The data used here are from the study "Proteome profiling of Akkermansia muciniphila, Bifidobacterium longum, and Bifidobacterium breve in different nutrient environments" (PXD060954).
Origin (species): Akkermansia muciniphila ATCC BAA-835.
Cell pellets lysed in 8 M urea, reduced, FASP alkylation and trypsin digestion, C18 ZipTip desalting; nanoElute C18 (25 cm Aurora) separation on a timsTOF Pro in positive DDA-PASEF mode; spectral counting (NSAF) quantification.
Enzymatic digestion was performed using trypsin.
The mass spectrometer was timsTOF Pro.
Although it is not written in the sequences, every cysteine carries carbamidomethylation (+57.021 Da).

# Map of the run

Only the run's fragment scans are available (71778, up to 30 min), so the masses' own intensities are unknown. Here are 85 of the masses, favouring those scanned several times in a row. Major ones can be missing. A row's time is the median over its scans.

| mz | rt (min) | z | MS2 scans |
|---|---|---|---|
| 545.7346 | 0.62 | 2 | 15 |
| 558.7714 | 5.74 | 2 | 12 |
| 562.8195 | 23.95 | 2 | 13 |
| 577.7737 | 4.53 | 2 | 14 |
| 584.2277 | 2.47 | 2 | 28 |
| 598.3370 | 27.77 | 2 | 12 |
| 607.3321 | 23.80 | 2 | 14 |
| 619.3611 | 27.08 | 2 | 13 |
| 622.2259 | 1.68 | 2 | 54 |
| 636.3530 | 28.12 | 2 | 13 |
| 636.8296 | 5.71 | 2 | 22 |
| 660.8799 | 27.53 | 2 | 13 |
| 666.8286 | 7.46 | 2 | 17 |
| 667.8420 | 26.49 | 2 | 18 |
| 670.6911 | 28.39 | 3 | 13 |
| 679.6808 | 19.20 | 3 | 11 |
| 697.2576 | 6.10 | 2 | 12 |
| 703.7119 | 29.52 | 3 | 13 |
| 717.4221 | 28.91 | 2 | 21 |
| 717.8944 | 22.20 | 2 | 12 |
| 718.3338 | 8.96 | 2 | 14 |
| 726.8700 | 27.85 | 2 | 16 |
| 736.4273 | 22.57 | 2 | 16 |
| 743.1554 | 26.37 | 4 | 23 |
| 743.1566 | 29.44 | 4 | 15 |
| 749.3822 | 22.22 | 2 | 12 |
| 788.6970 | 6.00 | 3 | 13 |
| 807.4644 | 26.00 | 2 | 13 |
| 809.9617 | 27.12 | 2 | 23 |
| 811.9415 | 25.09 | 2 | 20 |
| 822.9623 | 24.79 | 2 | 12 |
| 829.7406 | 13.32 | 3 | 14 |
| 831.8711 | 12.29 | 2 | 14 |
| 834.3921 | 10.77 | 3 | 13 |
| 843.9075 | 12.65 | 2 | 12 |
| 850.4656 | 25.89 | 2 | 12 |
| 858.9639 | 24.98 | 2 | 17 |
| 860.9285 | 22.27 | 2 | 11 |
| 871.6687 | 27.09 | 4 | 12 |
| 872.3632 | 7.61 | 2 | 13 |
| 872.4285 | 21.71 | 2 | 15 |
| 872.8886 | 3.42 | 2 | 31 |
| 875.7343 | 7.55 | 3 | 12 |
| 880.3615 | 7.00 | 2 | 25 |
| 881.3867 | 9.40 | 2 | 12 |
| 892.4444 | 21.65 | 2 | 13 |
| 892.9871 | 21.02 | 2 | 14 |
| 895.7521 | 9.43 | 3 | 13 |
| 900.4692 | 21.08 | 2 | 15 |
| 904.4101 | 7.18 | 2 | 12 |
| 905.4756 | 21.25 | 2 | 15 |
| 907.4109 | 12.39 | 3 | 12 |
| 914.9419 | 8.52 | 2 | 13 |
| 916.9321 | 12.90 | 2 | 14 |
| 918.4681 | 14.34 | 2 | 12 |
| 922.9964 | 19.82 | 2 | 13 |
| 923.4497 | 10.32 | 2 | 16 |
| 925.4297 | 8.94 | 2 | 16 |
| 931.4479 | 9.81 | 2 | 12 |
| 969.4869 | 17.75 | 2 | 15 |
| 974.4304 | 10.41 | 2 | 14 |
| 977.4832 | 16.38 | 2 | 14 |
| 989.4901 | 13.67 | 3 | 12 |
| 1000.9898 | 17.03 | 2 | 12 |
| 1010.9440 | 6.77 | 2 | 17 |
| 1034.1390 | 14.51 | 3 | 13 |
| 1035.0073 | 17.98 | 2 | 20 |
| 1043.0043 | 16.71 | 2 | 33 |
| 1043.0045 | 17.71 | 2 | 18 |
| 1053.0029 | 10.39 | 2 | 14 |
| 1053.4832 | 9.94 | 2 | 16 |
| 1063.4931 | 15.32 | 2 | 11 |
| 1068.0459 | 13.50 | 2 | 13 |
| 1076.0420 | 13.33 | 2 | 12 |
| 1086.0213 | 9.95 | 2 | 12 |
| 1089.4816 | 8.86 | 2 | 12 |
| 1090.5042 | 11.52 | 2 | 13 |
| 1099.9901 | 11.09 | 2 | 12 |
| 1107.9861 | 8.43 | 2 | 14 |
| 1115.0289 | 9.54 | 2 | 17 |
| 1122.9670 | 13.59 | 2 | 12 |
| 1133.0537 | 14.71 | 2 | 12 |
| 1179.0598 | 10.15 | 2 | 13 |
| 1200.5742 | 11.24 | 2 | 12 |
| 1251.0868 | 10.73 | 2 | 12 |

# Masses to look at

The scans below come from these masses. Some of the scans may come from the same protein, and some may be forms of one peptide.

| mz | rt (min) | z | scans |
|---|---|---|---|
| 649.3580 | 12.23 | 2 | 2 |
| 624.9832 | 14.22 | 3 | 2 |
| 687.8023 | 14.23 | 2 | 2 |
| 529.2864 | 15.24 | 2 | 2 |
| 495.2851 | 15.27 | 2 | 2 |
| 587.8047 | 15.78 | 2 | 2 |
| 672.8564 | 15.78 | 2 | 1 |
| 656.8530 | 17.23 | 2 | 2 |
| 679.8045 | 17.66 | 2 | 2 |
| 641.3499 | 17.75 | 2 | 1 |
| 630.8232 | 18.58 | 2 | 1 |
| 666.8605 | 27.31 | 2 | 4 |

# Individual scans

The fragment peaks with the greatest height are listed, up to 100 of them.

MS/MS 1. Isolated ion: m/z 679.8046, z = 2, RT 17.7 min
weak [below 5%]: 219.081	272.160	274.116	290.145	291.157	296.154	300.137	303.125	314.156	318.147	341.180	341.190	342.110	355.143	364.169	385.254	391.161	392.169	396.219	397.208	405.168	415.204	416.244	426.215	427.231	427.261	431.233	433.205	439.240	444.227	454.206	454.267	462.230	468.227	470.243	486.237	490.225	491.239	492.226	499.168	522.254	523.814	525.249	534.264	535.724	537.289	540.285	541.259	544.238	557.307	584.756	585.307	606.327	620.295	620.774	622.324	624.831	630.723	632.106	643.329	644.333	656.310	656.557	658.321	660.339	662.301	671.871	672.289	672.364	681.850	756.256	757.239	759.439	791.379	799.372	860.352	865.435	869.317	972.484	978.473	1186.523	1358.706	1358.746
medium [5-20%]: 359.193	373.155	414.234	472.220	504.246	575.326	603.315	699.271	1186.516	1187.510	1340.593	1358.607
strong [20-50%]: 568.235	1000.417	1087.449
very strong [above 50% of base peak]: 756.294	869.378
What it could be:
- TAVSMLGMYDDR: almost certain
From: Citrate synthase (Amuc_1572, B2ULK6)
What each peak is:
756.294 → y6
869.378 → y7
1087.449 → y9
1000.417 → y8
568.235 → y4
1358.607 → p
603.315 → b6
699.271 → y5
472.220 → b5-H2O
359.193 → b4
272.160 → b3
1186.523 → y10
490.225 → b5
341.180 → b4-H2O
290.145 → y2
405.168 → y3
585.307 → b6-H2O
318.147 → internal VSM
660.339 → b7
791.379 → b8
584.756 → y10-H2O^2
300.137 → internal VSM-H2O
431.233 → internal VSML
620.774 → y11-NH3^2
535.724 → y9-NH3^2
544.238 → y9^2
219.081 → internal SM

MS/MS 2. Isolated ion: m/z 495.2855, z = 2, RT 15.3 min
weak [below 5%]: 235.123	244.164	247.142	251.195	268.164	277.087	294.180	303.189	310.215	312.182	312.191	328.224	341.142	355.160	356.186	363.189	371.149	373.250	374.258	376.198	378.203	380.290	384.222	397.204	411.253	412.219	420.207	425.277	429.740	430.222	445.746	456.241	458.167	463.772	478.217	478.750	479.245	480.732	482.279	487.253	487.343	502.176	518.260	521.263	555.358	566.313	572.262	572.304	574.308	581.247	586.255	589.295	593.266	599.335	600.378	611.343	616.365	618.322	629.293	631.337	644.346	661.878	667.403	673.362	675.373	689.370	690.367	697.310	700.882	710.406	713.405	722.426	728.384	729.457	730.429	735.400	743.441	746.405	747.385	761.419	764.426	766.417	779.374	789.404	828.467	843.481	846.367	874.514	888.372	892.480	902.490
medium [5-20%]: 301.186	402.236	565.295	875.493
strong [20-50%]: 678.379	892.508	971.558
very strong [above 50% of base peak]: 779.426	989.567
What it could be:
- PLTLYTGPK: almost certain
From: Citrate synthase (Amuc_1572, B2ULK6)
What each peak is:
779.426 → y7
989.567 → p
892.508 → y8
678.379 → y6
565.295 → y5
301.186 → y3
402.236 → y4
875.493 → y8-NH3
761.419 → y7-H2O
746.405 → b7
312.191 → b3
244.164 → y2
384.222 → y4-H2O
425.277 → b4
378.203 → internal TLY
294.180 → b3-H2O
328.224 → internal LTL
479.245 → internal TLYT

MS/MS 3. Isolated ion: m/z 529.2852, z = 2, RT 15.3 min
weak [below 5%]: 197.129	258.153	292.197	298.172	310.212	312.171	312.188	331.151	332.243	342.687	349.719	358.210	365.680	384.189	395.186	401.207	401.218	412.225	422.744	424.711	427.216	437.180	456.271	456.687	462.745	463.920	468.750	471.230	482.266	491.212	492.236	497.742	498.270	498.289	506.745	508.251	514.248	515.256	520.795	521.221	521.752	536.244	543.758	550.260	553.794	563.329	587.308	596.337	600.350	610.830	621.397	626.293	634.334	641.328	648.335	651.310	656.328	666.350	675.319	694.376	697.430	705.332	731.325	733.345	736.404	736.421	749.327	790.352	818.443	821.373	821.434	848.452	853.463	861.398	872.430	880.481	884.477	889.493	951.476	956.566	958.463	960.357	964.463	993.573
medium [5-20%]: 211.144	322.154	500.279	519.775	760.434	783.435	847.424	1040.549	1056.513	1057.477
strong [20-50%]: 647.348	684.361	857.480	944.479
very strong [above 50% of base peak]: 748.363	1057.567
What it could be:
- IPVPTIDM[+15.9949]R: almost certain
From: Citrate synthase (Amuc_1572, B2ULK6)
What each peak is:
748.363 → y6
1057.567 → p
684.361 → y6-CH4SO
944.479 → y8
847.424 → y7
783.435 → y7-CH4SO
322.154 → y2
211.144 → b2
310.212 → b3
651.310 → y5
587.308 → y5-CH4SO
427.216 → internal PTID
736.421 → b7
731.325 → y6-NH3
298.172 → internal VPT
550.260 → y4
437.180 → y3
258.153 → y2-CH4SO
365.680 → y6-H2O^2
880.481 → y8-CH4SO
621.397 → b6
292.197 → b3-H2O
312.188 → internal PTI

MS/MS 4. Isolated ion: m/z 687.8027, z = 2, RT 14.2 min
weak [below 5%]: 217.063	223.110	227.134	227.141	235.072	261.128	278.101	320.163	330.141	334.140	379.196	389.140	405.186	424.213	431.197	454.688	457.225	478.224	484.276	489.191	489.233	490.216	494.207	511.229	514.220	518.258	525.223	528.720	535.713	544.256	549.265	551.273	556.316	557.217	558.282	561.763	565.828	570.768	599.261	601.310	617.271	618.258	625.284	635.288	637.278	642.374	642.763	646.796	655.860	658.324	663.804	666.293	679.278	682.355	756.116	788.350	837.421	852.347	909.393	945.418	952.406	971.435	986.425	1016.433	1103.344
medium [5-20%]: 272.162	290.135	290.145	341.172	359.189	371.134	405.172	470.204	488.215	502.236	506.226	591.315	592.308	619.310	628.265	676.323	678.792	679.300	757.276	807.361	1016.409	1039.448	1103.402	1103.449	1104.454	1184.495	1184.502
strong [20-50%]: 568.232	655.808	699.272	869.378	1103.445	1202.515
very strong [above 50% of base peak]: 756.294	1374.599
Compared with scan 1, this peptide measures about 16.00 Da heavier. Recurring here: scan 1's b3, b4, y2, y3, y4, y5, y6 and y7. Moved by the same mass: scan 1's b5 to 506.226, b6 to 619.310, b7 to 676.323, b8 to 807.361, y8 to 1016.409.
What it could be:
- TAVSM[+15.9949]LGMYDDR: almost certain
From: Citrate synthase (Amuc_1572, B2ULK6)
What each peak is:
756.294 → y6
1374.599 → p
869.378 → y7
1202.515 → y10
699.272 → y5
568.232 → y4
272.162 → b3
1039.448 → y9-CH4SO
1104.454 → y9+i
1016.409 → y8
506.226 → b5
619.310 → b6
290.145 → y2
1103.449 → y9
1184.502 → y10-H2O
405.172 → y3
678.792 → p-H2O^2
359.189 → b4
488.215 → b5-H2O
628.265 → y11-H2O^2
676.323 → b7
591.315 → a6
807.361 → b8
637.278 → y11^2
658.324 → b7-H2O
852.347 → y7-NH3
261.128 → internal M[+15.9949]L
235.072 → internal SM[+15.9949]
334.140 → internal VSM[+15.9949]
217.063 → internal SM[+15.9949]-H2O

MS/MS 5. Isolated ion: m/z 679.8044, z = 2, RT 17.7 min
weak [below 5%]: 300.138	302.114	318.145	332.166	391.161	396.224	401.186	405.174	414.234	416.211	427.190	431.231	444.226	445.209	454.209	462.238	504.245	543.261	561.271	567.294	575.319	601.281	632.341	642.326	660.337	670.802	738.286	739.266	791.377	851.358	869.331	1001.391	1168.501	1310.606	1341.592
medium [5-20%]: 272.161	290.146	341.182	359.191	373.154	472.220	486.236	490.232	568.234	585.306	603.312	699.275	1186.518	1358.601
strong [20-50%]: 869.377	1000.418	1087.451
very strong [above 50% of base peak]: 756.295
Same precursor as scan 1 and at about the same time. Recurring here: that scan's y3, y4, y5, y6, y7, y8, y9 and y10.
What it could be:
- TAVSMLGMYDDR: almost certain
From: Citrate synthase (Amuc_1572, B2ULK6)
What each peak is:
756.295 → y6
869.377 → y7
1087.451 → y9
1000.418 → y8
699.275 → y5
1186.518 → y10
568.234 → y4
472.220 → b5-H2O
341.182 → b4-H2O
490.232 → b5
1358.601 → p
272.161 → b3
603.312 → b6
585.306 → b6-H2O
290.146 → y2
359.191 → b4
575.319 → a6
462.238 → a5
405.174 → y3
670.802 → p-H2O^2
660.337 → b7
642.326 → b7-H2O
791.377 → b8
632.341 → a7
300.138 → internal VSM-H2O
739.266 → y6-NH3
318.145 → internal VSM
1168.501 → y10-H2O
332.166 → internal SML
738.286 → y6-H2O
431.231 → internal VSML

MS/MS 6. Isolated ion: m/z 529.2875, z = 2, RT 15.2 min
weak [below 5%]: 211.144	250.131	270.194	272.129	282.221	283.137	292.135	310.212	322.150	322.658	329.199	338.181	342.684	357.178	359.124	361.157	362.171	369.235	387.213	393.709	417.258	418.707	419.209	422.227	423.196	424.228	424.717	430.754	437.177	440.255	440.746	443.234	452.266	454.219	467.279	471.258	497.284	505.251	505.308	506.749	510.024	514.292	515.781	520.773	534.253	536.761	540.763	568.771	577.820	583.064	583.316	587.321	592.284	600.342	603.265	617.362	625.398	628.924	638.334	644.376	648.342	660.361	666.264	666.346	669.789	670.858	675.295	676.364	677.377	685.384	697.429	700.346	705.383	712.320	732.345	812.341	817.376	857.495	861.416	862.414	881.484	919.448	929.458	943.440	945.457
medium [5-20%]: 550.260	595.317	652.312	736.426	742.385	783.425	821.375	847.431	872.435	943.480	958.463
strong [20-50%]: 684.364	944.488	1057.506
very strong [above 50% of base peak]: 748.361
Same precursor as scan 3 and at about the same time. Shared peaks include that scan's b3, b7, y2, y3, y4, y6, y7 and y8.
What it could be:
- IPVPTIDM[+15.9949]R: almost certain
From: Citrate synthase (Amuc_1572, B2ULK6)
What each peak is:
748.361 → y6
944.488 → y8
684.364 → y6-CH4SO
736.426 → b7
550.260 → y4
847.431 → y7
310.212 → b3
211.144 → b2
322.150 → y2
282.221 → a3
520.773 → p-NH3^2
424.228 → y7^2
437.177 → y3

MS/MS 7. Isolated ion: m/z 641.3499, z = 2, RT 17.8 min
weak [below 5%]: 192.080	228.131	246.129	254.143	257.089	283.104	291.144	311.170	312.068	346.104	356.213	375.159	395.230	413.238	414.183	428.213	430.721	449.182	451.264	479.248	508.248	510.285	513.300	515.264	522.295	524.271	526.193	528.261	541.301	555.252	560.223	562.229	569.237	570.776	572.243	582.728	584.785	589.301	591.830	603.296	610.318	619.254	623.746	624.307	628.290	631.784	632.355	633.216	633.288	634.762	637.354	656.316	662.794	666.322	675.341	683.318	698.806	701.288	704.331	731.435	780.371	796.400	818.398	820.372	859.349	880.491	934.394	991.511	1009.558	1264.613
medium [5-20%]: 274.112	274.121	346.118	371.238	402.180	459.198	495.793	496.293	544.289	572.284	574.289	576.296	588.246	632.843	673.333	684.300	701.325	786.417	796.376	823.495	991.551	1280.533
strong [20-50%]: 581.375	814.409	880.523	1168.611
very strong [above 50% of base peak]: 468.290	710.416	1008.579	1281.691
What it could be:
- LCQGLELPPVR: almost certain
From: Citrate synthase (Amuc_1572, B2ULK6)
What each peak is:
468.290 → y4
1281.691 → p
1008.579 → y9
710.416 → y6
880.523 → y8
1168.611 → y10
581.375 → y5
814.409 → b7
823.495 → y7
701.325 → b6
274.121 → b2
371.238 → y3
572.284 → b5
402.180 → b3
544.289 → a5
459.198 → b4
576.296 → y10-NH3^2
632.843 → p-NH3^2
495.793 → y9-H2O^2
786.417 → a7
673.333 → a6
991.551 → y9-NH3
684.300 → b6-NH3
346.118 → internal CQG
413.238 → internal GLEL
428.213 → internal QGLE
555.252 → b5-NH3
451.264 → y4-NH3
246.129 → a2
683.318 → b6-H2O
796.400 → b7-H2O

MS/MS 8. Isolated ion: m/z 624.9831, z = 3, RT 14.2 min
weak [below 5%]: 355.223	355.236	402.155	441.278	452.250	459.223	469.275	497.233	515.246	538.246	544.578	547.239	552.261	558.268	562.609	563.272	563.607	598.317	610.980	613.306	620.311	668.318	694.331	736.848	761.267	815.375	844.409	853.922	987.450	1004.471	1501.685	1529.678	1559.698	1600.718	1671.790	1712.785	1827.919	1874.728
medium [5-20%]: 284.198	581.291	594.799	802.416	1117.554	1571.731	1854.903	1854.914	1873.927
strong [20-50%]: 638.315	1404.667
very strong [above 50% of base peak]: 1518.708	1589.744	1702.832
What it could be:
- GIIANESALSDVRGEEGR: almost certain
From: Citrate synthase (Amuc_1572, B2ULK6)
What each peak is:
1589.744 → y15
1702.832 → y16
1518.708 → y14
1404.667 → y13
638.315 → y12^2
284.198 → b3
594.799 → y11^2
1571.731 → y15-H2O
1117.554 → y10
802.416 → y7
581.291 → b6-NH3
355.236 → b4
1004.471 → y9
598.317 → b6
1501.685 → y14-NH3
452.250 → b5-NH3
469.275 → b5
668.318 → b7-NH3
987.450 → y9-NH3
459.223 → y8^2
547.239 → y5
441.278 → a5

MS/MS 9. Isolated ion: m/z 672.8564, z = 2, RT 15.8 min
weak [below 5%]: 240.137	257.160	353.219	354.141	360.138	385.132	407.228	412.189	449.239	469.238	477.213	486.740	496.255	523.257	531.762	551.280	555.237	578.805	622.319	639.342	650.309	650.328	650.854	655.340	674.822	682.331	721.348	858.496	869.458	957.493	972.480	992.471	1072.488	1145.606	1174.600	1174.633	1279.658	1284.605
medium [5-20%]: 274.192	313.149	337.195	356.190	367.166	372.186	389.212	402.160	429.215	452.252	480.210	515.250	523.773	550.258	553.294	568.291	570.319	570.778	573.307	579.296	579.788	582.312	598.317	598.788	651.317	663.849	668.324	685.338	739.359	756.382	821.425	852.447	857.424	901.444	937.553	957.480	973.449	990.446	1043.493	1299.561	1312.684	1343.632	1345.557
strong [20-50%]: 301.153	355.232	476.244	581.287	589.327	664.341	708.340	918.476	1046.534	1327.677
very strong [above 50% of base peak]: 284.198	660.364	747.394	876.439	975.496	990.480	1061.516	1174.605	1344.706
Relative to scan 8, the neutral mass is about 528.23 Da lighter. Shared peaks include scan 8's b3, b4 and b6. Shifted by that mass: that scan's y9 to 476.244 (y4 here), y10 to 589.327 (y5 here), y13 to 876.439 (y8 here), y14 to 990.480 (y9 here), y15 to 1061.516 (y10 here).
What it could be:
- GIIANESALSDVR: almost certain
From: Citrate synthase (Amuc_1572, B2ULK6)
What each peak is:
747.394 → y7
1344.706 → p
1174.605 → y11
660.364 → y6
990.480 → y9
1061.516 → y10
284.198 → b3
876.439 → y8
589.327 → y5
476.244 → y4
355.232 → b4
664.341 → p-NH3^2
581.287 → b6-NH3
372.186 → y3-NH3
389.212 → y3
452.252 → b5-NH3
739.359 → b8-NH3
598.317 → b6
756.382 → b8
570.319 → a6
663.849 → p-H2O^2
668.324 → b7-NH3
402.160 → internal ANES
852.447 → b9-NH3
973.449 → y9-NH3
257.160 → y2-NH3
486.740 → y9-H2O^2

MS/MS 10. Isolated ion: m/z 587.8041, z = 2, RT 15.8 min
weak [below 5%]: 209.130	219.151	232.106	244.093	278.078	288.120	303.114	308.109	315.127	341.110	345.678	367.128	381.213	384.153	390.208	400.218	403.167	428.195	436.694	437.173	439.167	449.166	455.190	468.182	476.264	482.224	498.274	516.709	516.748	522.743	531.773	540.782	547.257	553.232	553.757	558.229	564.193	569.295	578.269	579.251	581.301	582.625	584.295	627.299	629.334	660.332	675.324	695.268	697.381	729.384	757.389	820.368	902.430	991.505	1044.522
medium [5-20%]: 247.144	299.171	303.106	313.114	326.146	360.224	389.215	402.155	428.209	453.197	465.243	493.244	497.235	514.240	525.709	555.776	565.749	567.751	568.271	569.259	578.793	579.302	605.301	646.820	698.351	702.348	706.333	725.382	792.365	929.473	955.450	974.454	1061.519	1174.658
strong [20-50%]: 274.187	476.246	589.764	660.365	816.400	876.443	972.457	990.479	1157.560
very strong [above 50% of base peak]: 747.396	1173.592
Against scan 9, the neutral mass is about 170.10 Da lighter. Recurring here: scan 9's y3, y4, y6, y7, y8, y9 and y10. Moved by the same mass: that scan's b6 to 428.209 (b4 here).
What it could be:
- IANESALSDVR: almost certain
From: Citrate synthase (Amuc_1572, B2ULK6)
What each peak is:
747.396 → y7
990.479 → y9
660.365 → y6
274.187 → y2
476.246 → y4
876.443 → y8
428.209 → b4
578.793 → p-H2O^2
569.259 → b6-NH3
299.171 → b3
1061.519 → y10
497.235 → b5-H2O
389.215 → y3
568.271 → b6-H2O
288.120 → internal ESA
522.743 → y10-NH3^2
729.384 → y7-H2O
315.127 → internal ANE
400.218 → a4

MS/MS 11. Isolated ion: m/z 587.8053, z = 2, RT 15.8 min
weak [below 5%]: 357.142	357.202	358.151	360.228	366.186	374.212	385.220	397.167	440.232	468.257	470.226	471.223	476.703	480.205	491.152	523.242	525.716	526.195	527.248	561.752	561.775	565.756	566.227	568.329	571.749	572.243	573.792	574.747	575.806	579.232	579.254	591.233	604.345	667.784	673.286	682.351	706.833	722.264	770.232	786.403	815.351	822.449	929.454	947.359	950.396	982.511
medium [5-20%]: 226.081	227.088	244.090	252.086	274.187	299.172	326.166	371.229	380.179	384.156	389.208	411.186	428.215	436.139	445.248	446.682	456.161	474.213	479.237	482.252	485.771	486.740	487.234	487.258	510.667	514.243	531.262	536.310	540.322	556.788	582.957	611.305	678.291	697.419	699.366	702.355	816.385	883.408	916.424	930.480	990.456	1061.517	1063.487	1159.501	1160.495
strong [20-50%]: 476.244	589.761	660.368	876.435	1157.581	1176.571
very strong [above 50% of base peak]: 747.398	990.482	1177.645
Same precursor as scan 10 and at about the same time. The peaks in common include that scan's y2, y3, y4, y6, y7, y8, y9 and y10.
What it could be:
- IANESALSDVR: almost certain
From: Citrate synthase (Amuc_1572, B2ULK6)
What each peak is:
747.398 → y7
990.482 → y9
660.368 → y6
476.244 → y4
876.435 → y8
428.215 → b4
274.187 → y2
299.172 → b3
531.262 → y10^2
389.208 → y3
487.234 → y9-NH3^2
486.740 → y9-H2O^2
411.186 → b4-NH3
1061.517 → y10
226.081 → internal NE-H2O
883.408 → b9-H2O
244.090 → internal NE
699.366 → b7
682.351 → b7-NH3
786.403 → b8

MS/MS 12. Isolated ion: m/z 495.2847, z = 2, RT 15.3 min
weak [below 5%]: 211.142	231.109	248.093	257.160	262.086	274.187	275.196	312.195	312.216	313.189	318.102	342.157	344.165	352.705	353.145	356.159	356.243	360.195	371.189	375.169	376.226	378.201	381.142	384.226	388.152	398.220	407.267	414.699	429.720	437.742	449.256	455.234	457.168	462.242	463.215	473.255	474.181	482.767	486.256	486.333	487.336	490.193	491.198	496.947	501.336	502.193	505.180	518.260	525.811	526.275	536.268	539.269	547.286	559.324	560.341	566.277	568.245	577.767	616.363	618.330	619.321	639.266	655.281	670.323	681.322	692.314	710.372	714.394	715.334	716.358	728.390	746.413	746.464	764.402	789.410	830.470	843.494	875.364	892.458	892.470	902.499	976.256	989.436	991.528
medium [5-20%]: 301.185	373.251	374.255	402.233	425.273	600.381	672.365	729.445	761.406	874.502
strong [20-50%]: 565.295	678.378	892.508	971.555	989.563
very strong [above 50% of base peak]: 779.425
Same precursor as scan 2 and at about the same time. The peaks in common include that scan's b4, y3, y4, y5, y6, y7 and y8.
What it could be:
- PLTLYTGPK: almost certain
From: Citrate synthase (Amuc_1572, B2ULK6)
What each peak is:
779.425 → y7
989.563 → p
892.508 → y8
678.378 → y6
565.295 → y5
402.233 → y4
301.185 → y3
874.502 → y8-H2O
425.273 → b4
378.201 → internal TLY
547.286 → y5-H2O
728.390 → b7-H2O
384.226 → y4-H2O
407.267 → b4-H2O
211.142 → b2

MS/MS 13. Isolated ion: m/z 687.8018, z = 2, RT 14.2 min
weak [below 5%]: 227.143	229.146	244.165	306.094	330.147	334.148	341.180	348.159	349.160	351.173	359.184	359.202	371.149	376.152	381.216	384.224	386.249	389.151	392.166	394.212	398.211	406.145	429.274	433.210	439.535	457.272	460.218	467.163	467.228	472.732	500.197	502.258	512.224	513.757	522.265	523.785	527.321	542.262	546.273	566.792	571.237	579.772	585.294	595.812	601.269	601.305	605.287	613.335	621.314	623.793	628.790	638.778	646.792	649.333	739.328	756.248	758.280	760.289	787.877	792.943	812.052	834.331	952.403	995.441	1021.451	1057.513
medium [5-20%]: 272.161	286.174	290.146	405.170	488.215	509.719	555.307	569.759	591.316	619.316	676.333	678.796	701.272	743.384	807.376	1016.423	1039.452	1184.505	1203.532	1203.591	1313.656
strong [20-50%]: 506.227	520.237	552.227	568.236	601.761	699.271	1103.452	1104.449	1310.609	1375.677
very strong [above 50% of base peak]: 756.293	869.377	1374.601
The same precursor as scan 4 and at about the same time. Shared peaks include that scan's y2, y3, y4, y5, y6, y7, y8 and y9.
What it could be:
- TAVSM[+15.9949]LGMYDDR: almost certain
From: Citrate synthase (Amuc_1572, B2ULK6)
What each peak is:
1374.601 → p
756.293 → y6
869.377 → y7
552.227 → y9^2
601.761 → y10^2
568.236 → y4
1104.449 → y9+i
1103.452 → y9
506.227 → b5
699.271 → y5
569.759 → y10-CH4SO^2
678.796 → p-H2O^2
619.316 → b6
488.215 → b5-H2O
290.146 → y2
405.170 → y3
1016.423 → y8
272.161 → b3
1039.452 → y9-CH4SO
1184.505 → y10-H2O
591.316 → a6
676.333 → b7
807.376 → b8
244.165 → a3
601.305 → b6-H2O
500.197 → y8-NH3^2
330.147 → internal SM[+15.9949]L-H2O
467.163 → internal GMYD
348.159 → internal SM[+15.9949]L
341.180 → b4-H2O

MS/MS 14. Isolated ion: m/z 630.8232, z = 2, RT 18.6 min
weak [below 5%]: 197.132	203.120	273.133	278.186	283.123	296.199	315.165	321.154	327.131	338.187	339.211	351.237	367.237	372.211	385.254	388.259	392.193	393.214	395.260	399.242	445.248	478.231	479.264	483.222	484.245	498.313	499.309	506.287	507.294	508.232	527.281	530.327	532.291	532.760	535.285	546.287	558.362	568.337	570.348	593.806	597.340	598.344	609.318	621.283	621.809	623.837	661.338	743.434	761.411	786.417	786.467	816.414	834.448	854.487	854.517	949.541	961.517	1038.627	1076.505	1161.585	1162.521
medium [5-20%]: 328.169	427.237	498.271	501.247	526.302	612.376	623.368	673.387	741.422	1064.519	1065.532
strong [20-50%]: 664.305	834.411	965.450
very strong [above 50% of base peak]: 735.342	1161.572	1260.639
What it could be:
- VPVMVAYYYR: almost certain
From: Citrate synthase (Amuc_1572, B2ULK6)
What each peak is:
1161.572 → y9
1260.639 → p
735.342 → y5
834.411 → y6
965.450 → y7
664.305 → y4
427.237 → b4
1064.519 → y8
328.169 → internal PVM
501.247 → y3
526.302 → b5
498.271 → internal PVMVA
399.242 → a4
661.338 → internal PVMVAY
296.199 → b3
597.340 → b6
532.760 → y8^2
498.313 → a5
338.187 → y2
621.809 → p-H2O^2
197.132 → b2
327.131 → internal YY
483.222 → y7^2
278.186 → b3-H2O
321.154 → y2-NH3

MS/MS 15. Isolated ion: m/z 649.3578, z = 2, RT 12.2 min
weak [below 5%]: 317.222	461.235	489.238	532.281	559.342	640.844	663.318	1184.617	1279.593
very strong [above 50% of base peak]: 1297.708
What it could be:
- LPNREELEGIK: highly likely
From: Citrate synthase (Amuc_1572, B2ULK6)
What each peak is:
1297.708 → p
1184.617 → y10
640.844 → p-NH3^2
317.222 → y3
559.342 → y5

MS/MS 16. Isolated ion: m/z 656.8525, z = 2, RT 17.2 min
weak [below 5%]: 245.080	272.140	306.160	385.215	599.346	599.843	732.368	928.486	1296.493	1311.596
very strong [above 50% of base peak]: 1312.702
What it could be:
- DRIPVPTIDMR: highly likely
From: Citrate synthase (Amuc_1572, B2ULK6)
What each peak is:
1312.702 → p
306.160 → y2
732.368 → y6
272.140 → b2
599.346 → y10^2
928.486 → y8
385.215 → b3

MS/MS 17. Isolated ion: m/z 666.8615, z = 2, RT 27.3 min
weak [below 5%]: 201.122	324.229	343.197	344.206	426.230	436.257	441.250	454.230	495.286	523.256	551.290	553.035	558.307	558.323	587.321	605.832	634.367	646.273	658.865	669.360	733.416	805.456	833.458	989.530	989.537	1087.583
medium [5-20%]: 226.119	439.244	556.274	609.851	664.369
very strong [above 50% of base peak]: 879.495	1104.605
What it could be:
- DLPQPILDFFK: almost certain
From: Citrate synthase (Amuc_1572, B2ULK6)
What each peak is:
1104.605 → y9
879.495 → y7
226.119 → internal PQ
664.369 → b6
556.274 → y4
1087.583 → y9-NH3
669.360 → y5
989.537 → y8-H2O
454.230 → b4
441.250 → y3
324.229 → internal PIL
201.122 → a2
436.257 → internal LPQP
495.286 → y8-H2O^2
551.290 → b5
523.256 → internal LDFF

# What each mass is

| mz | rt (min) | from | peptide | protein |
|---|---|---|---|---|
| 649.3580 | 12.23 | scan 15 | LPNREELEGIK | Citrate synthase (B2ULK6) |
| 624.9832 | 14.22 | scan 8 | GIIANESALSDVRGEEGR | Citrate synthase (B2ULK6) |
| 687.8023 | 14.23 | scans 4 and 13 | TAVSM[+15.9949]LGMYDDR | Citrate synthase (B2ULK6) |
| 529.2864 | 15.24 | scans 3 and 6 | IPVPTIDM[+15.9949]R | Citrate synthase (B2ULK6) |
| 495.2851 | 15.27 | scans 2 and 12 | PLTLYTGPK | Citrate synthase (B2ULK6) |
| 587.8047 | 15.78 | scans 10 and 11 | IANESALSDVR | Citrate synthase (B2ULK6) |
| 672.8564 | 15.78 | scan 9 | GIIANESALSDVR | Citrate synthase (B2ULK6) |
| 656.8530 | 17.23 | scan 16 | DRIPVPTIDMR | Citrate synthase (B2ULK6) |
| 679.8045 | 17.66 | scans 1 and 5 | TAVSMLGMYDDR | Citrate synthase (B2ULK6) |
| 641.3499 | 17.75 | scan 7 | LCQGLELPPVR | Citrate synthase (B2ULK6) |
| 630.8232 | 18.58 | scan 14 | VPVMVAYYYR | Citrate synthase (B2ULK6) |
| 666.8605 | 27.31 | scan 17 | DLPQPILDFFK | Citrate synthase (B2ULK6) |

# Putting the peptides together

- Scans 1, 2, 3, 4, 5, 6, 7, 8, 9, 10, 11, 12, 13, 14, 15, 16 and 17: 11 peptides of Citrate synthase (Amuc_1572, B2ULK6). These scans cover residues 18-35, 64-74, 82-92, 106-117, 135-155 and 361-380 of its 380 residues.